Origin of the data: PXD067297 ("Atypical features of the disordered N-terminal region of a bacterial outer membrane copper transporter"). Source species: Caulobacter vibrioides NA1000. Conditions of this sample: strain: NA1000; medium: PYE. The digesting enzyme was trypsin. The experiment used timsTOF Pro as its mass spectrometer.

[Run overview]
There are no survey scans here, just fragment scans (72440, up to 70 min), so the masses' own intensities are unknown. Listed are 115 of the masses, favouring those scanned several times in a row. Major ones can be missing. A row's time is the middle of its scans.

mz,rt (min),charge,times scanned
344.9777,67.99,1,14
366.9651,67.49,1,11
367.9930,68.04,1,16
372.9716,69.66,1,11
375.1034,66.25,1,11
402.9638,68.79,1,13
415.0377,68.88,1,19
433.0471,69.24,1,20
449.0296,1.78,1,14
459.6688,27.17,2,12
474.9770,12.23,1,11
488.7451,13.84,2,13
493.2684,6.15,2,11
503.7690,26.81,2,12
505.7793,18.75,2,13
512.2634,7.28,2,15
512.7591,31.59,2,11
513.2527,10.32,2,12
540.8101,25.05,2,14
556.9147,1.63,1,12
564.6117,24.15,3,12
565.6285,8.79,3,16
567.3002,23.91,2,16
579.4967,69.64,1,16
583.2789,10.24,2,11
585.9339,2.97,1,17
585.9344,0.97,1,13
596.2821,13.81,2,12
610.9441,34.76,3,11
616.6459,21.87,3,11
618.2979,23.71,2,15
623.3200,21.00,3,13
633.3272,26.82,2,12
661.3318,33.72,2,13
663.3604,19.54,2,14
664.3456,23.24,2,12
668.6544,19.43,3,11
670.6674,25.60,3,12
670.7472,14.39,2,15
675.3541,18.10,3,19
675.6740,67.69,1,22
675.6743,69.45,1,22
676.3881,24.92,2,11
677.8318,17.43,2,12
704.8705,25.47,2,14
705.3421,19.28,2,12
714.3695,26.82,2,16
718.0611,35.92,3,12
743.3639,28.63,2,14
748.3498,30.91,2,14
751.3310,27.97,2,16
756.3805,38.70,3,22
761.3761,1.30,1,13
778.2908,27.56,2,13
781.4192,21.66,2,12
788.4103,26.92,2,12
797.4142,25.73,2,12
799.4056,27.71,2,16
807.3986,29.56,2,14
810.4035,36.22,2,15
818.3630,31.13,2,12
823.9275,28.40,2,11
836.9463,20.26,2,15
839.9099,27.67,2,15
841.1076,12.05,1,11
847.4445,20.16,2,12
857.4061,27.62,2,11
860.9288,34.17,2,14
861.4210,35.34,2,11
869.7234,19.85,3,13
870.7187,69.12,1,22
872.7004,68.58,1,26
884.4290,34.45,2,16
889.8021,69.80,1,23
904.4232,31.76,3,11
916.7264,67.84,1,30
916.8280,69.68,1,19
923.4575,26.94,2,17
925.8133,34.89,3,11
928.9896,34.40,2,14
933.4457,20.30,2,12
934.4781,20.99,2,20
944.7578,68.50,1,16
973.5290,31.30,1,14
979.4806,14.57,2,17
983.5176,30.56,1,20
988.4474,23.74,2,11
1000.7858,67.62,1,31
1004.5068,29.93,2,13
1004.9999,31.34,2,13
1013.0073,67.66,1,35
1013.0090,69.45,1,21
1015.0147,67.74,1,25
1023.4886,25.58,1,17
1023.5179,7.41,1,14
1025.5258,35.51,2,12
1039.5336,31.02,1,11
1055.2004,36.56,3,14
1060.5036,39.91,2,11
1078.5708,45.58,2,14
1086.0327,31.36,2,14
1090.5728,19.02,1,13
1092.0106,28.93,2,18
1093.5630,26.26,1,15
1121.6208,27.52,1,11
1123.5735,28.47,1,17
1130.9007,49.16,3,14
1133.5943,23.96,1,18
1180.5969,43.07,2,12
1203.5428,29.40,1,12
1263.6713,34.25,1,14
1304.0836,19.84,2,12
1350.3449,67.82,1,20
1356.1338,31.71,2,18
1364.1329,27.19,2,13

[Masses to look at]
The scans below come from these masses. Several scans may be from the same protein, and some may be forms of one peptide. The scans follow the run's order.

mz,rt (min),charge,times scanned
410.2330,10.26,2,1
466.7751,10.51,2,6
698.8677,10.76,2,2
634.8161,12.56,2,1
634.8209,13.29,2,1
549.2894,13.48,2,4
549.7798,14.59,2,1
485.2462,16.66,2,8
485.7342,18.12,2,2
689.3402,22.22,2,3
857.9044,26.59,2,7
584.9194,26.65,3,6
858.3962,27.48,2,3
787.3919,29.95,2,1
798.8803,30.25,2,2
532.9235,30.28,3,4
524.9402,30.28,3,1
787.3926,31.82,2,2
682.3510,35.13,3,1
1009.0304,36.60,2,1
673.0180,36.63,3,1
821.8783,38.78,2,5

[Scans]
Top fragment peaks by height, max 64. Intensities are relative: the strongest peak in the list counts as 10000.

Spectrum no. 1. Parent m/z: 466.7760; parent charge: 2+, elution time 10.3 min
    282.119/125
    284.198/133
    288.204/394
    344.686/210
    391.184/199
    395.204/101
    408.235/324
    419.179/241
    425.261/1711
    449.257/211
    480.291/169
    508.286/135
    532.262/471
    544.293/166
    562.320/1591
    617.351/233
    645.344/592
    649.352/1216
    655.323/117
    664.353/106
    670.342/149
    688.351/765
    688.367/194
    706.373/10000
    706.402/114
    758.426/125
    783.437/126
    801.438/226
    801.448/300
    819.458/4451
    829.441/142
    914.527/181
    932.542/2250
Marked peaks: 288.204 y2; 425.261 y3; 562.320 y4; 649.352 y5; 706.373 y6; 819.458 y7; 284.198 b3; 508.286 b5; 645.344 b6; 758.426 b7; 408.235 y3-NH3; 688.367 y6-H2O; 344.686 y6-H2O++; 801.448 y7-H2O; 480.291 a5; 617.351 a6; 932.542 precursor; 282.119 internal GSH; 395.204 internal LGSH; 419.179 internal GSHH
Best candidate: LLGSHHIR
Probability correct: 99%
Runners-up: n/a
From: OAR protein (CCNA_00974, A0A0H3C6X0)

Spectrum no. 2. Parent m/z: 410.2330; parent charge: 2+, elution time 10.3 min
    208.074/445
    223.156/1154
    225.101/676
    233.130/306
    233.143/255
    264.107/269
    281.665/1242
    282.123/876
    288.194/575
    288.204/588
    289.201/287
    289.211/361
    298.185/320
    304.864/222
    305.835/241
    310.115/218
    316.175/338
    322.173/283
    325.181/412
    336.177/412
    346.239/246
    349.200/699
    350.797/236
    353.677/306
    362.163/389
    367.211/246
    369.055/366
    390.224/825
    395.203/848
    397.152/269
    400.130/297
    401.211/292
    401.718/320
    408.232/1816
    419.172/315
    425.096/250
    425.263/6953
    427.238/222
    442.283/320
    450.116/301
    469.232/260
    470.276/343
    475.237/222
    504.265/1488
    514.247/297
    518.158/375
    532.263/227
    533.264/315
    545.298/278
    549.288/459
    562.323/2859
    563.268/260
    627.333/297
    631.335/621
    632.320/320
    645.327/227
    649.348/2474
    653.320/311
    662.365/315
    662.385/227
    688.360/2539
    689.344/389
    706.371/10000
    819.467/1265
Against scan 1, the neutral mass is about 113.09 Da lighter. The peaks in common include scan 1's y2, y3, y4, y5 and y6. Shifted by that mass: scan 1's b5 to 395.203 (b4 here), b6 to 532.263 (b5 here).
Marked peaks: 288.204 y2; 425.263 y3; 562.323 y4; 281.665 y4++; 649.348 y5; 325.181 y5++; 706.371 y6; 395.203 b4; 532.263 b5; 408.232 y3-NH3; 545.298 y4-NH3; 316.175 y5-H2O++; 688.360 y6-H2O; 689.344 y6-NH3; 627.333 b6-H2O; 367.211 a4; 504.265 a5; 401.718 precursor-NH3++; 264.107 internal GSH-H2O; 282.123 internal GSH
Best candidate: LGSHHIR
Probability correct: 99%
Runners-up: n/a
From: OAR protein (CCNA_00974, A0A0H3C6X0)

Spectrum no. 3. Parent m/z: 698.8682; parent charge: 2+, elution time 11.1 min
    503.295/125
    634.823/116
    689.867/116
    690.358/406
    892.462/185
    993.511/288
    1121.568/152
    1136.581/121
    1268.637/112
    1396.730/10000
Marked peaks: 503.295 y4; 892.462 y9; 993.511 y10; 1121.568 y11; 1268.637 y12; 634.823 y12++; 1136.581 b11; 689.867 precursor-H2O++; 690.358 precursor-NH3++; 1396.730 precursor
Best candidate: KFQTGGGFAGK(+57.02)NK
Probability correct: 40%
Runners-up: n/a
From: OAR protein (CCNA_00974, A0A0H3C6X0), if the peptide is right

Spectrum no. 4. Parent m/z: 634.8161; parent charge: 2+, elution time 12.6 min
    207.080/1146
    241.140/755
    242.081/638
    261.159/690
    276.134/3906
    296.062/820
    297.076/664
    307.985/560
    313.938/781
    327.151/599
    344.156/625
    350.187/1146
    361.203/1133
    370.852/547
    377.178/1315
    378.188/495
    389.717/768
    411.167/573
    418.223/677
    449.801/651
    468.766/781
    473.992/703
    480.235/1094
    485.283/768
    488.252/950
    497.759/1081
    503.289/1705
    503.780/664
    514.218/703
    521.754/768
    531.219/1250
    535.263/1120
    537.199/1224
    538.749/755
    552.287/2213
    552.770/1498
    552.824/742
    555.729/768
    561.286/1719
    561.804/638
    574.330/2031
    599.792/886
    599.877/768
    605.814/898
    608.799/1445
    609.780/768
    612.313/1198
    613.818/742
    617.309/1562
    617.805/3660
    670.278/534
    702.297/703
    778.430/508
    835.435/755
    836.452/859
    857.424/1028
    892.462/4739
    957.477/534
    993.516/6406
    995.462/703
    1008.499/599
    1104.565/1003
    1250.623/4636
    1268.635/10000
Marked peaks: 261.159 y2; 503.289 y4; 574.330 y5; 361.203 y6++; 778.430 y7; 389.717 y7++; 835.435 y8; 418.223 y8++; 892.462 y9; 993.516 y10; 561.286 y11++; 276.134 b2; 377.178 b3; 1008.499 b10; 485.283 y4-H2O; 488.252 y10-H2O++; 1104.565 y11-NH3; 552.287 y11-H2O++; 531.219 b6-NH3; 552.770 b11-H2O++; 1268.635 precursor; 344.156 internal QTGG
Best candidate: FQTGGGFAGK(+57.02)NK
Probability correct: 40%
Runners-up: n/a
From: OAR protein (CCNA_00974, A0A0H3C6X0), if the peptide is right

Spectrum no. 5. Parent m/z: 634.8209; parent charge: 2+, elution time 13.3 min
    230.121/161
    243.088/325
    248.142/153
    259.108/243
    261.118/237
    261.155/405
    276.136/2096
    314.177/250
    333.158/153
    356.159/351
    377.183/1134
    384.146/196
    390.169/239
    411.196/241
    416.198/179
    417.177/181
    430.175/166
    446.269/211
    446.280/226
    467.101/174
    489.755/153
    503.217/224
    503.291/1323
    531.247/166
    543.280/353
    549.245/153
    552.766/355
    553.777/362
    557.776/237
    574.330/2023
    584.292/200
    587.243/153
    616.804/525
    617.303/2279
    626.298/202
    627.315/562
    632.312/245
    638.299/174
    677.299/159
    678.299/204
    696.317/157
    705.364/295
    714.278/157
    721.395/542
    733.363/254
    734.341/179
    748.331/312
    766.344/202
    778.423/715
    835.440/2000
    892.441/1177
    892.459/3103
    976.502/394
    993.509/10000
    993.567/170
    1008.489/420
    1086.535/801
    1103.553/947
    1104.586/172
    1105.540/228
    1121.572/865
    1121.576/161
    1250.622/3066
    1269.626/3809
Marked peaks: 261.155 y2; 446.269 y3; 503.291 y4; 574.330 y5; 721.395 y6; 778.423 y7; 835.440 y8; 892.459 y9; 993.509 y10; 1121.572 y11; 276.136 b2; 377.183 b3; 766.344 b8; 1008.489 b10; 1103.553 y11-H2O; 259.108 b2-NH3; 416.198 b4-H2O; 417.177 b4-NH3; 677.299 b7-H2O; 678.299 b7-NH3; 748.331 b8-H2O; 552.766 b11-H2O++; 248.142 a2; 626.298 precursor-NH3++; 333.158 internal GGFA
Best candidate: FQTGGGFAGK(+57.02)NK
Probability correct: 90%
Runners-up: n/a
From: OAR protein (CCNA_00974, A0A0H3C6X0)

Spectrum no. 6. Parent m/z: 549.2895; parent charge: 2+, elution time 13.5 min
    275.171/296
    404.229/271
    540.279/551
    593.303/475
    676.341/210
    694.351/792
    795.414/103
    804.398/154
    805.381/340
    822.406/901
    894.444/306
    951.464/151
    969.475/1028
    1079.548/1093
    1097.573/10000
Marked peaks: 275.171 y3; 593.303 y7; 694.351 y8; 822.406 y9; 969.475 y10; 404.229 b3; 676.341 b7; 894.444 b9; 951.464 b10; 804.398 y9-H2O; 805.381 y9-NH3; 540.279 precursor-H2O++; 1097.573 precursor
Best candidate: KFQTGGGFAGK
Probability correct: 99%
Runners-up: n/a
From: OAR protein (CCNA_00974, A0A0H3C6X0)

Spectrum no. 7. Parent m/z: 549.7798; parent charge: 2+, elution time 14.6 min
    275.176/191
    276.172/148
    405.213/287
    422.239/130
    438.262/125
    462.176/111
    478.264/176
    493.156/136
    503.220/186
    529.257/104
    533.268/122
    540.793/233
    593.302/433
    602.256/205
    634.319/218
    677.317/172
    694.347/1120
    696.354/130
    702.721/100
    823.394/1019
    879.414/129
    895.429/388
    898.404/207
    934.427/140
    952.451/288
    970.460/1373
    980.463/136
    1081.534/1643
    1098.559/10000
Relative to scan 6, the neutral mass is about 0.98 Da heavier. The peaks in common include scan 6's y7 and y8. Shifted by that mass: that scan's b3 to 405.213, b7 to 677.317, b9 to 895.429, b10 to 952.451, y9 to 823.394.
Marked peaks: 422.239 y4; 593.302 y7; 694.347 y8; 823.394 y9; 970.460 y10; 276.172 b2; 405.213 b3; 677.317 b7; 895.429 b9; 952.451 b10; 1098.559 precursor
Best candidate: KFQ(+0.98)TGGGFAGK
Probability correct: 99%
Runners-up: n/a
From: OAR protein (CCNA_00974, A0A0H3C6X0)

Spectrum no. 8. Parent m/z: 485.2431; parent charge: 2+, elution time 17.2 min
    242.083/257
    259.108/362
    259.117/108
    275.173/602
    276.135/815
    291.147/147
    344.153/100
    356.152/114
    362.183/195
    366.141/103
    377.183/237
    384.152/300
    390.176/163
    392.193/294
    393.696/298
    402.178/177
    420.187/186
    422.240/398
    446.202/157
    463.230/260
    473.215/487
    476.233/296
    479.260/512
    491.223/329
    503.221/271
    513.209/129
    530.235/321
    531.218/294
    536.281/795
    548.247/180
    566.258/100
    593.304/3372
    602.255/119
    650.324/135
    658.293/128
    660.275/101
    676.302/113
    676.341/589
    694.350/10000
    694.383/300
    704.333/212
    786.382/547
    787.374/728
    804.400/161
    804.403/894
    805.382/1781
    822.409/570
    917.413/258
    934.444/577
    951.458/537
Against scan 6, the neutral mass is about 128.09 Da lighter. Recurring here: scan 6's y3, y7, y8 and y9. Moved by the same mass: that scan's b3 to 276.135 (b2 here), b7 to 548.247 (b6 here).
Marked peaks: 275.173 y3; 422.240 y4; 479.260 y5; 536.281 y6; 593.304 y7; 694.350 y8; 822.409 y9; 276.135 b2; 377.183 b3; 491.223 b5; 548.247 b6; 676.341 y8-H2O; 804.400 y9-H2O; 805.382 y9-NH3; 259.108 b2-NH3; 473.215 b5-H2O; 530.235 b6-H2O; 531.218 b6-NH3; 463.230 a5; 476.233 precursor-H2O++
Best candidate: FQTGGGFAGK
Probability correct: 99%
Runners-up: n/a
From: OAR protein (CCNA_00974, A0A0H3C6X0)

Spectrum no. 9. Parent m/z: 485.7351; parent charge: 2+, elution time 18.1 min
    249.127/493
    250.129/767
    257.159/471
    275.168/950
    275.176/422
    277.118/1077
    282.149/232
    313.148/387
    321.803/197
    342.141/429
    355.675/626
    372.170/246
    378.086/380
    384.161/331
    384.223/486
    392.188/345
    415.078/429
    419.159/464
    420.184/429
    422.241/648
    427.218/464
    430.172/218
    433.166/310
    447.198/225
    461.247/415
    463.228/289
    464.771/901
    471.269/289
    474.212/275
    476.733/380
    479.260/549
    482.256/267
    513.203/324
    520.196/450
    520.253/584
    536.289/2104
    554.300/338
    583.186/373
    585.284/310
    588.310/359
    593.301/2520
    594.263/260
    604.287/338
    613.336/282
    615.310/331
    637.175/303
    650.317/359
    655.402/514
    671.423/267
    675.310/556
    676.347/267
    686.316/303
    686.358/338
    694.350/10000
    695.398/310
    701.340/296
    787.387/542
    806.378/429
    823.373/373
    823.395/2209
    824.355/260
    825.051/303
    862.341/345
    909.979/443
Compared with scan 8, this peptide measures about 0.98 Da heavier. The peaks in common include scan 8's y3, y4, y5, y6, y7 and y8. Moved by the same mass: scan 8's b2 to 277.118, y9 to 823.395.
Marked peaks: 275.168 y3; 422.241 y4; 479.260 y5; 536.289 y6; 593.301 y7; 694.350 y8; 823.395 y9; 277.118 b2; 824.355 b9; 257.159 y3-H2O; 676.347 y8-H2O; 806.378 y9-NH3; 249.127 a2; 476.733 precursor-H2O++
Best candidate: FQ(+0.98)TGGGFAGK
Probability correct: 99%
Runners-up: n/a
From: OAR protein (CCNA_00974, A0A0H3C6X0)

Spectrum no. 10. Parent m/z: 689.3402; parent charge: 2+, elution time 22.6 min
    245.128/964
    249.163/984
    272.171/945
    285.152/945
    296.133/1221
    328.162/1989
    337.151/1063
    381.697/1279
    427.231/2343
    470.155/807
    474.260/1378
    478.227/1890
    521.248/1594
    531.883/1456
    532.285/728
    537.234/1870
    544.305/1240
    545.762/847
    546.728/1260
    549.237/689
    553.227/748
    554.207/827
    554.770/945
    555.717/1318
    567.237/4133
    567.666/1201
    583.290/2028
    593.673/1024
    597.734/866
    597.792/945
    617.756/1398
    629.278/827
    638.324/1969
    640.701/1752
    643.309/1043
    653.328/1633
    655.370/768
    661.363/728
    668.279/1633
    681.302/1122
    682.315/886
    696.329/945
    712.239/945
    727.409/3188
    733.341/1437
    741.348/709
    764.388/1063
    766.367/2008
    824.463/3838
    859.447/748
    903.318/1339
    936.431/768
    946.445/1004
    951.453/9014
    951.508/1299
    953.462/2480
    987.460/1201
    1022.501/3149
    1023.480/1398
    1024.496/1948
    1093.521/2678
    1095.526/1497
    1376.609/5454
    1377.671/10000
Marked peaks: 474.260 y4; 766.367 y6; 951.453 y8; 1022.501 y9; 1093.521 y10; 285.152 b4; 427.231 b6; 741.348 b9; 1377.671 precursor
Best candidate: GGAVAAGQEYIEGR
Probability correct: 85%
Runners-up: n/a
From: OAR protein (CCNA_00974, A0A0H3C6X0)

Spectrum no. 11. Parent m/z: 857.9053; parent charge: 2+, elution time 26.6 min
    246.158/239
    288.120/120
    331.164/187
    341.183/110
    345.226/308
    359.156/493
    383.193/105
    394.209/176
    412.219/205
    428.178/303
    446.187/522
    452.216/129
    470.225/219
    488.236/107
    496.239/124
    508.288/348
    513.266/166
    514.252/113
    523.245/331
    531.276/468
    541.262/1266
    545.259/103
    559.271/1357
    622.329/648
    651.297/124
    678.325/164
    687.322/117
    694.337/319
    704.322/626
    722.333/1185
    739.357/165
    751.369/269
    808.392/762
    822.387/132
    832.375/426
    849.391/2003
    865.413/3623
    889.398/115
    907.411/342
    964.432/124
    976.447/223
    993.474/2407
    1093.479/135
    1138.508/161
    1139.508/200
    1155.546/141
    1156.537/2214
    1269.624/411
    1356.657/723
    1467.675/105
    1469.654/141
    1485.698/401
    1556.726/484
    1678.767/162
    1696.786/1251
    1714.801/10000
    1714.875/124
Marked peaks: 246.158 y2; 345.226 y3; 508.288 y4; 622.329 y5; 751.369 y6; 808.392 y7; 865.413 y8; 993.474 y9; 1156.537 y10; 1269.624 y11; 1356.657 y12; 1485.698 y13; 1556.726 y14; 822.387 y15++; 359.156 b4; 446.187 b5; 559.271 b6; 722.333 b7; 907.411 b9; 964.432 b10; 1093.479 b11; 1469.654 b14; 976.447 y9-NH3; 488.236 y9-H2O++; 1139.508 y10-NH3; 1467.675 y13-H2O; 428.178 b5-H2O; 541.262 b6-H2O; 704.322 b7-H2O; 832.375 b8-H2O; 889.398 b9-H2O; 331.164 a4; 531.276 a6; 694.337 a7; 849.391 precursor-NH3++; 1714.801 precursor; 288.120 internal SAE
Best candidate: ASAESLYQGGENYVAR
Probability correct: 99%
Runners-up: n/a
From: OAR protein (CCNA_00974, A0A0H3C6X0)

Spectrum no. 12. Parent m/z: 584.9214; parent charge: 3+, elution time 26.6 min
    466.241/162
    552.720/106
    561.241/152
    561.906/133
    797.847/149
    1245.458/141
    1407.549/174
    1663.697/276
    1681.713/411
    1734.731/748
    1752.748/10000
Marked peaks: 797.847 y14++; 1681.713 y15; 561.241 y15+++; 1245.458 b12; 1663.697 y15-H2O; 1752.748 precursor
Best candidate: ASAESLYQGGENYVAR with a calcium ion in place of two protons (+37.947 Da) (unlocalised)
Probability correct: 40%
Runners-up: n/a
From: OAR protein (CCNA_00974, A0A0H3C6X0), if the peptide is right

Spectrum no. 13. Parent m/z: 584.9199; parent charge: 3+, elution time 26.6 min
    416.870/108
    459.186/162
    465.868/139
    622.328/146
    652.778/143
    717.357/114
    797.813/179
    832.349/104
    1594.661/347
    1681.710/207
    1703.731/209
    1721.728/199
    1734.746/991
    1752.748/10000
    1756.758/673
Marked peaks: 622.328 y5; 1594.661 y14; 1681.710 y15; 832.349 y15-H2O++; 1752.748 precursor
Best candidate: ASAESLYQGGENYVAR, carrying a calcium ion in place of two protons (+37.947 Da) at an undetermined site
Probability correct: 40%
Runners-up: n/a
From: OAR protein (CCNA_00974, A0A0H3C6X0), if the peptide is right

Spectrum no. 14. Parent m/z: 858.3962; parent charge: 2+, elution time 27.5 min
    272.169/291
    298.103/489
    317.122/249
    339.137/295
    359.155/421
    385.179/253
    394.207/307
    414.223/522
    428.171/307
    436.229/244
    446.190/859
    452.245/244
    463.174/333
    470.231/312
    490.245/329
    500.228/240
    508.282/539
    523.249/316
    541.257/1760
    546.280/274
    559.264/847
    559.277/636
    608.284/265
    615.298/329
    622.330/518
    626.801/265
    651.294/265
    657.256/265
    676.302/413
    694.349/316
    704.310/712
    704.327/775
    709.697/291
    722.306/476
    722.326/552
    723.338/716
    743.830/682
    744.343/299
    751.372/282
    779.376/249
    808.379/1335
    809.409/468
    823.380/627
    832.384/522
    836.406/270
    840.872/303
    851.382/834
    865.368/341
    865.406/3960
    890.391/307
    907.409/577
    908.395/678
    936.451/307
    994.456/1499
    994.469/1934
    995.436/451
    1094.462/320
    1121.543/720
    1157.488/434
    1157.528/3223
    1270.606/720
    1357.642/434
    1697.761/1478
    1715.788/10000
Against scan 11, the neutral mass is about 0.98 Da heavier. Shared peaks include that scan's b5, b6, b7, y4, y5, y6, y7 and y8. Moved by the same mass: scan 11's b9 to 908.395, b11 to 1094.462, y9 to 994.456, y10 to 1157.528, y11 to 1270.606.
Marked peaks: 508.282 y4; 622.330 y5; 751.372 y6; 808.379 y7; 865.406 y8; 994.456 y9; 1157.528 y10; 1270.606 y11; 1357.642 y12; 743.830 y13++; 779.376 y14++; 359.155 b4; 446.190 b5; 559.277 b6; 722.326 b7; 851.382 b8; 908.395 b9; 1094.462 b11; 626.801 y11-H2O++; 428.171 b5-H2O; 541.257 b6-H2O; 704.327 b7-H2O; 890.391 b9-H2O; 823.380 a8; 1715.788 precursor
Best candidate: ASAESLYQ(+0.98)GGENYVAR
Probability correct: 99%
Runners-up: n/a
From: OAR protein (CCNA_00974, A0A0H3C6X0)

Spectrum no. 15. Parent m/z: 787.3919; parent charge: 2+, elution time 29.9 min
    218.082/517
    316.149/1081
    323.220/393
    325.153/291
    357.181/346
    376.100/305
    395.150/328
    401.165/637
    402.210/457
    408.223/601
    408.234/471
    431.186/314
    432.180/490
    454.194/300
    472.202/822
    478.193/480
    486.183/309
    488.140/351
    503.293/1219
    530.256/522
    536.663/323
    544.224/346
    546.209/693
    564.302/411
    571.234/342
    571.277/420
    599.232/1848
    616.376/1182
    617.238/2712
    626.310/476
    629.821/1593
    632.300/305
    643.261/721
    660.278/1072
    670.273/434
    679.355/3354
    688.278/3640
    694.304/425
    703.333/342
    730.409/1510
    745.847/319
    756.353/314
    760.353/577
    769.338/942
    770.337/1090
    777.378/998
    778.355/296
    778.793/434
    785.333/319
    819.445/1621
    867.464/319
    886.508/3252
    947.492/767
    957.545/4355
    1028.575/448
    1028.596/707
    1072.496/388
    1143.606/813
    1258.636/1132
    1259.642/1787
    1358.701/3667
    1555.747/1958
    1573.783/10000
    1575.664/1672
Marked peaks: 503.293 y5; 616.376 y6; 886.508 y9; 957.545 y10; 1028.575 y11; 1143.606 y12; 1258.636 y13; 629.821 y13++; 679.355 y14++; 316.149 b3; 617.238 b6; 688.278 b7; 599.232 b6-H2O; 670.273 b7-H2O; 769.338 b8-H2O; 660.278 a7; 1573.783 precursor; 401.165 internal VDN(+0.98)A
Best candidate: SEVDN(+0.98)AAVGNLSGIAR
Probability correct: 99%
Runners-up: n/a
From: OAR protein (CCNA_00974, A0A0H3C6X0)

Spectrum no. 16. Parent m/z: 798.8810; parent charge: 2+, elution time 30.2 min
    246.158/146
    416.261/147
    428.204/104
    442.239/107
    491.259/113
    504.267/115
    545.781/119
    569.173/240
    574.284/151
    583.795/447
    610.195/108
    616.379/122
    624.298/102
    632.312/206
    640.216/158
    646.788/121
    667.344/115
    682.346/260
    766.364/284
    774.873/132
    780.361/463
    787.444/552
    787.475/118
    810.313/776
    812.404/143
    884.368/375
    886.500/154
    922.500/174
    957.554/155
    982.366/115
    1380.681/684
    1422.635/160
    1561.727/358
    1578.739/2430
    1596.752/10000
Against scan 15, the neutral mass is about 22.98 Da heavier. The peaks in common include scan 15's y6, y9 and y10. Shifted by that mass: that scan's b6 to 640.216.
Marked peaks: 246.158 y2; 416.261 y4; 616.379 y6; 787.444 y8; 886.500 y9; 957.554 y10; 1380.681 y14; 569.173 b5; 640.216 b6; 810.313 b8; 1422.635 b15; 632.312 y13-H2O++; 1596.752 precursor
Best candidate: SEVDNAAVGNLSGIAR with an aluminium ion in place of three protons (+23.958 Da) (unlocalised)
Probability correct: 90%
Runners-up: n/a
From: OAR protein (CCNA_00974, A0A0H3C6X0)

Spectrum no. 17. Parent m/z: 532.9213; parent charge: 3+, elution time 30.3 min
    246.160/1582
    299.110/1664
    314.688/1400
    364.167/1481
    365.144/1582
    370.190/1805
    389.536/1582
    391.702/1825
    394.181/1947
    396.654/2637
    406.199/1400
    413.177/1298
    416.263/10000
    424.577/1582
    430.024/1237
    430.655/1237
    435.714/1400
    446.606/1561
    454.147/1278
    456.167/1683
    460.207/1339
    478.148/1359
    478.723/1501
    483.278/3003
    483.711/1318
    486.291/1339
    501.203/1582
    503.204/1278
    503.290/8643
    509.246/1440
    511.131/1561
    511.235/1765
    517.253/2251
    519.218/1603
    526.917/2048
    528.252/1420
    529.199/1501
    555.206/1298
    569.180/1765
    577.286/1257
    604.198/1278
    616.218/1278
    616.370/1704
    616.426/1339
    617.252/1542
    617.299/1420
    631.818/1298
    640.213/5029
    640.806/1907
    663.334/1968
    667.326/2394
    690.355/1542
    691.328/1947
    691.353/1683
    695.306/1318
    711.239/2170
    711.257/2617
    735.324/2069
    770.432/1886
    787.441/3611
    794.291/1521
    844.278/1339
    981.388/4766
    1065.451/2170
Same neutral mass as scan 16, at another charge and at about the same time. A modification may sit on another residue here, which would move the fragments between the two sites. Shared peaks include scan 16's b5, b6, y2, y4, y6 and y8.
Marked peaks: 246.160 y2; 416.263 y4; 503.290 y5; 616.370 y6; 787.441 y8; 569.180 b5; 640.213 b6; 711.257 b7; 981.388 b10; 526.917 precursor-H2O+++
Best candidate: SEVDNAAVGNLSGIAR with an aluminium ion in place of three protons (+23.958 Da) (unlocalised)
Probability correct: 90%
Runners-up: n/a
From: OAR protein (CCNA_00974, A0A0H3C6X0)

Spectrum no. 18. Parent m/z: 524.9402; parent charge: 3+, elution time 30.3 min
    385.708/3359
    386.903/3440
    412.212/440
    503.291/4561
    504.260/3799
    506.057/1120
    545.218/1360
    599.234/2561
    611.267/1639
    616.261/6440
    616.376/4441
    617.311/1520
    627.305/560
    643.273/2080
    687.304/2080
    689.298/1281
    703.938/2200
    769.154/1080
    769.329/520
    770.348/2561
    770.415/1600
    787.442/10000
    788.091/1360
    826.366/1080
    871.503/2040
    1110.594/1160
Against scan 15, the neutral mass is about 0.97 Da lighter. Recurring here: scan 15's y5 and y6. Shifted by that mass: scan 15's b6 to 616.261, b7 to 687.304.
Marked peaks: 503.291 y5; 616.376 y6; 787.442 y8; 545.218 b5; 616.261 b6; 687.304 b7; 770.415 y8-NH3; 385.708 y8-NH3++; 599.234 b6-NH3; 769.329 b8-NH3; 826.366 b9-NH3
Best candidate: SEVDNAAVGNLSGIAR
Probability correct: 90%
Runners-up: n/a
From: OAR protein (CCNA_00974, A0A0H3C6X0)

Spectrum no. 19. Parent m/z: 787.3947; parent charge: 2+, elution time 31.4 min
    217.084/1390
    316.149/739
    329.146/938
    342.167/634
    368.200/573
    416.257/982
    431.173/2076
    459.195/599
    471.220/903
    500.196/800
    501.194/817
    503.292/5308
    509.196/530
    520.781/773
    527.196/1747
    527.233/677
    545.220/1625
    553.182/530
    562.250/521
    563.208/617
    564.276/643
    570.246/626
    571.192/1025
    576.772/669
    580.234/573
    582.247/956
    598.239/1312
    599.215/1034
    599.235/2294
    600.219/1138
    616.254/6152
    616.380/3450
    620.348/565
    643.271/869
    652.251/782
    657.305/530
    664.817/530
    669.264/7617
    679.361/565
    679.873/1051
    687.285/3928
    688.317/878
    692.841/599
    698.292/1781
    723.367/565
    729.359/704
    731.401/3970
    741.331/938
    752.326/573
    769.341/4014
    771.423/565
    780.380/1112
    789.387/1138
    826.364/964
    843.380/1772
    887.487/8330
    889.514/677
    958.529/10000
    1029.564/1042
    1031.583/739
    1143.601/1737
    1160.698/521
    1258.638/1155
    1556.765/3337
The same precursor as scan 15. A modification may sit on another residue here, which would move the fragments between the two sites. The peaks in common include that scan's b3, y5, y6, y12, y13 and y14++.
Marked peaks: 416.257 y4; 503.292 y5; 616.380 y6; 731.401 y7; 887.487 y9; 958.529 y10; 1029.564 y11; 1143.601 y12; 1258.638 y13; 679.361 y14++; 217.084 b2; 316.149 b3; 431.173 b4; 545.220 b5; 616.254 b6; 687.285 b7; 843.380 b9; 598.239 b6-H2O; 599.235 b6-NH3; 769.341 b8-NH3; 826.364 b9-NH3; 329.146 internal VDN
Best candidate: SEVDNAAVGN(+0.98)LSGIAR
Probability correct: 95%
Runners-up: n/a
From: OAR protein (CCNA_00974, A0A0H3C6X0)

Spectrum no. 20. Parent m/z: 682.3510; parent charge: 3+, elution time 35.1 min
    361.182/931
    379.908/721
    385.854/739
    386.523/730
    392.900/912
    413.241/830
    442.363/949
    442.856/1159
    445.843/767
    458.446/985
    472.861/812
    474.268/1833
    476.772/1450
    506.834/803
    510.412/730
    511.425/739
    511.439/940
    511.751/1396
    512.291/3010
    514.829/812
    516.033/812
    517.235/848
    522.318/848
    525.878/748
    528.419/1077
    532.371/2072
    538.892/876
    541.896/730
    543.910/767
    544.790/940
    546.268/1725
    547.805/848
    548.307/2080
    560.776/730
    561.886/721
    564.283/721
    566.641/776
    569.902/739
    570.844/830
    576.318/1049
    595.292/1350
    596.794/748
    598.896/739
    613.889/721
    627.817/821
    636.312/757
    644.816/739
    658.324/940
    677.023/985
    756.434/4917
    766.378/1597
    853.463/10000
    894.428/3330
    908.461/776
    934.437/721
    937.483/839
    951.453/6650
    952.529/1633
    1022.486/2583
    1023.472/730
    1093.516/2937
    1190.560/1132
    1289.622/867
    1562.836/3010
Compared with scan 10, the neutral mass is about 667.37 Da heavier. Shared peaks include that scan's y4, y6, y8, y9 and y10. Shifted by that mass: scan 10's b4 to 952.529 (b12 here).
Marked peaks: 361.182 y3; 474.268 y4; 766.378 y6; 894.428 y7; 951.453 y8; 1022.486 y9; 511.751 y9++; 1093.516 y10; 596.794 y11++; 853.463 b11; 952.529 b12; 476.772 b12++; 512.291 b13++; 547.805 b14++; 576.318 b15++; 934.437 y8-NH3
Best candidate: RAGAAGALGGAVAAGQEYIEGR
Probability correct: 90%
Runners-up: n/a
From: OAR protein (CCNA_00974, A0A0H3C6X0)

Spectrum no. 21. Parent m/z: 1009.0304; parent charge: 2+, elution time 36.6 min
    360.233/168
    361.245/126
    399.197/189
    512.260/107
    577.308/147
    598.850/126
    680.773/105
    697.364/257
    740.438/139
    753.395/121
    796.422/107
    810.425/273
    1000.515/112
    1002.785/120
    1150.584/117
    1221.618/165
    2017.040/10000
Marked peaks: 360.233 y3; 1150.584 y10; 1221.618 y11; 753.395 y15++; 399.197 b6; 697.364 b10; 796.422 b11; 1000.515 precursor-NH3++; 2017.040 precursor
Best candidate: AGAAGALGGAVAAGQEYIEGRK
Probability correct: 90%
Runners-up: n/a
From: OAR protein (CCNA_00974, A0A0H3C6X0)

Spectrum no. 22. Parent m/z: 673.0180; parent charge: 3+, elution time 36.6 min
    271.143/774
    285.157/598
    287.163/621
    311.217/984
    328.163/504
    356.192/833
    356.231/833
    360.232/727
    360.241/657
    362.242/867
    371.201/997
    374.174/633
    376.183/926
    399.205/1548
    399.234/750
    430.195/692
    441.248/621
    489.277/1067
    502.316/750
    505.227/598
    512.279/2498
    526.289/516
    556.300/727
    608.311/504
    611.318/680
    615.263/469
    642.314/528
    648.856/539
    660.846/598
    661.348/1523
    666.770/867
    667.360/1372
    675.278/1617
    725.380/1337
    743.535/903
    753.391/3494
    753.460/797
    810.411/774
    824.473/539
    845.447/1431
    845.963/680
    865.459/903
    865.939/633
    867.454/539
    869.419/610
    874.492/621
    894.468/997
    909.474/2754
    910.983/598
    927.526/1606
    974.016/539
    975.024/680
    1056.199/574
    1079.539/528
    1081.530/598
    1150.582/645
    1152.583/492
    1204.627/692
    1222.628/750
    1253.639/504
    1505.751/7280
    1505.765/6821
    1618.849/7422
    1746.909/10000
Same neutral mass as scan 21, in a different charge state and at about the same time. The peaks in common include that scan's b6, y3, y10 and y15++.
Marked peaks: 360.232 y3; 489.277 y4; 894.468 y7; 1079.539 y9; 1150.582 y10; 611.318 y11++; 660.846 y12++; 1505.765 y15; 753.391 y15++; 1618.849 y16; 845.447 y17++; 1746.909 y18; 909.474 y19++; 271.143 b4; 328.163 b5; 399.205 b6; 512.279 b7; 867.454 b12; 865.459 y18-NH3++; 608.311 b9-H2O; 371.201 a6; 285.157 internal GGAV
Best candidate: AGAAGALGGAVAAGQEYIEGRK
Probability correct: 99%
Runners-up: n/a
From: OAR protein (CCNA_00974, A0A0H3C6X0)

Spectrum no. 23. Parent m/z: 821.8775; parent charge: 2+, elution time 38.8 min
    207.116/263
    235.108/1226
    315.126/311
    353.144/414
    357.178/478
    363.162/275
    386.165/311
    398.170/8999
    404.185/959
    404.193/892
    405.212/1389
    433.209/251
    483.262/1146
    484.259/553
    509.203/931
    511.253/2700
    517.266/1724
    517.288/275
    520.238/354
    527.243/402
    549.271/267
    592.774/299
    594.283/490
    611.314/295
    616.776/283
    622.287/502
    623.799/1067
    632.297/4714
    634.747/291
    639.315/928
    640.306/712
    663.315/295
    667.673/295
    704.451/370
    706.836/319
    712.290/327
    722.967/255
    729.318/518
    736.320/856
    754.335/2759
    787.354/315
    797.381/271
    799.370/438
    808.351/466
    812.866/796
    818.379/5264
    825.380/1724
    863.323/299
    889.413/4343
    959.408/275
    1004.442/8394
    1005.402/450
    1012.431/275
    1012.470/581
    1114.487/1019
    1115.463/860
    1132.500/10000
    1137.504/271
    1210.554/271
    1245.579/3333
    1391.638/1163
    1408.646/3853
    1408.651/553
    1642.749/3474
Marked peaks: 404.185 y3; 517.266 y4; 632.297 y5; 818.379 y6; 889.413 y7; 1004.442 y8; 1132.500 y9; 1245.579 y10; 1408.651 y11; 235.108 b2; 398.170 b3; 511.253 b4; 639.315 b5; 754.335 b6; 825.380 b7; 1114.487 y9-H2O; 1115.463 y9-NH3; 1391.638 y11-NH3; 622.287 b5-NH3; 736.320 b6-H2O; 808.351 b7-NH3; 207.116 a2; 483.262 a4; 611.314 a5; 797.381 a7; 812.866 precursor-H2O++; 1642.749 precursor; 357.178 internal IQD; 405.212 internal YIQ; 520.238 internal YIQD
Best candidate: AYYIQDAWDLNDR
Probability correct: 99%
Runners-up: n/a
From: OAR protein (CCNA_00974, A0A0H3C6X0)

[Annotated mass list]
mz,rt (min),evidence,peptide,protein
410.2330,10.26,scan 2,LGSHHIR,OAR protein (A0A0H3C6X0)
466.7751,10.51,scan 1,LLGSHHIR,OAR protein (A0A0H3C6X0)
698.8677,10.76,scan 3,KFQTGGGFAGK(+57.02)NK (only a guess),"OAR protein (A0A0H3C6X0), if the peptide is right"
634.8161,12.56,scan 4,FQTGGGFAGK(+57.02)NK (only a guess),"OAR protein (A0A0H3C6X0), if the peptide is right"
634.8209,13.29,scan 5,FQTGGGFAGK(+57.02)NK,OAR protein (A0A0H3C6X0)
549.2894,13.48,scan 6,KFQTGGGFAGK,OAR protein (A0A0H3C6X0)
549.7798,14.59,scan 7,KFQ(+0.98)TGGGFAGK,OAR protein (A0A0H3C6X0)
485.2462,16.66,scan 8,FQTGGGFAGK,OAR protein (A0A0H3C6X0)
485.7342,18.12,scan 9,FQ(+0.98)TGGGFAGK,OAR protein (A0A0H3C6X0)
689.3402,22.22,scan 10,GGAVAAGQEYIEGR,OAR protein (A0A0H3C6X0)
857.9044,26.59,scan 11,ASAESLYQGGENYVAR,OAR protein (A0A0H3C6X0)
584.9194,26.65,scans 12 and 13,ASAESLYQGGENYVAR + a calcium ion in place of two protons (+37.947 Da) (site open) (only a guess),"OAR protein (A0A0H3C6X0), if the peptide is right"
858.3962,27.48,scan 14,ASAESLYQ(+0.98)GGENYVAR,OAR protein (A0A0H3C6X0)
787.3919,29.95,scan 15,SEVDN(+0.98)AAVGNLSGIAR,OAR protein (A0A0H3C6X0)
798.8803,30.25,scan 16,"SEVDNAAVGNLSGIAR and an aluminium ion in place of three protons (+23.958 Da), position not fixed by the fragments",OAR protein (A0A0H3C6X0)
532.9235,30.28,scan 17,"SEVDNAAVGNLSGIAR plus an aluminium ion in place of three protons (+23.958 Da), site not determined",OAR protein (A0A0H3C6X0)
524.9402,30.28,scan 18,SEVDNAAVGNLSGIAR,OAR protein (A0A0H3C6X0)
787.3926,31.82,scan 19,SEVDNAAVGN(+0.98)LSGIAR,OAR protein (A0A0H3C6X0)
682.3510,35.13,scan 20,RAGAAGALGGAVAAGQEYIEGR,OAR protein (A0A0H3C6X0)
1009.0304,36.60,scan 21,AGAAGALGGAVAAGQEYIEGRK,OAR protein (A0A0H3C6X0)
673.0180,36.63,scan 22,AGAAGALGGAVAAGQEYIEGRK,OAR protein (A0A0H3C6X0)
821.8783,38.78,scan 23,AYYIQDAWDLNDR,OAR protein (A0A0H3C6X0)

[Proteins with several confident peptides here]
- Scans 1, 2, 5, 6, 7, 8, 9, 10, 11, 14, 15, 16, 17, 18, 19, 20, 21, 22 and 23: 11 peptides of OAR protein (CCNA_00974, A0A0H3C6X0). These scans cover residues 396-411, 429-444, 485-492 and 518-565 of its 1055 residues. Scans 3, 4, 12 and 13 may belong here too.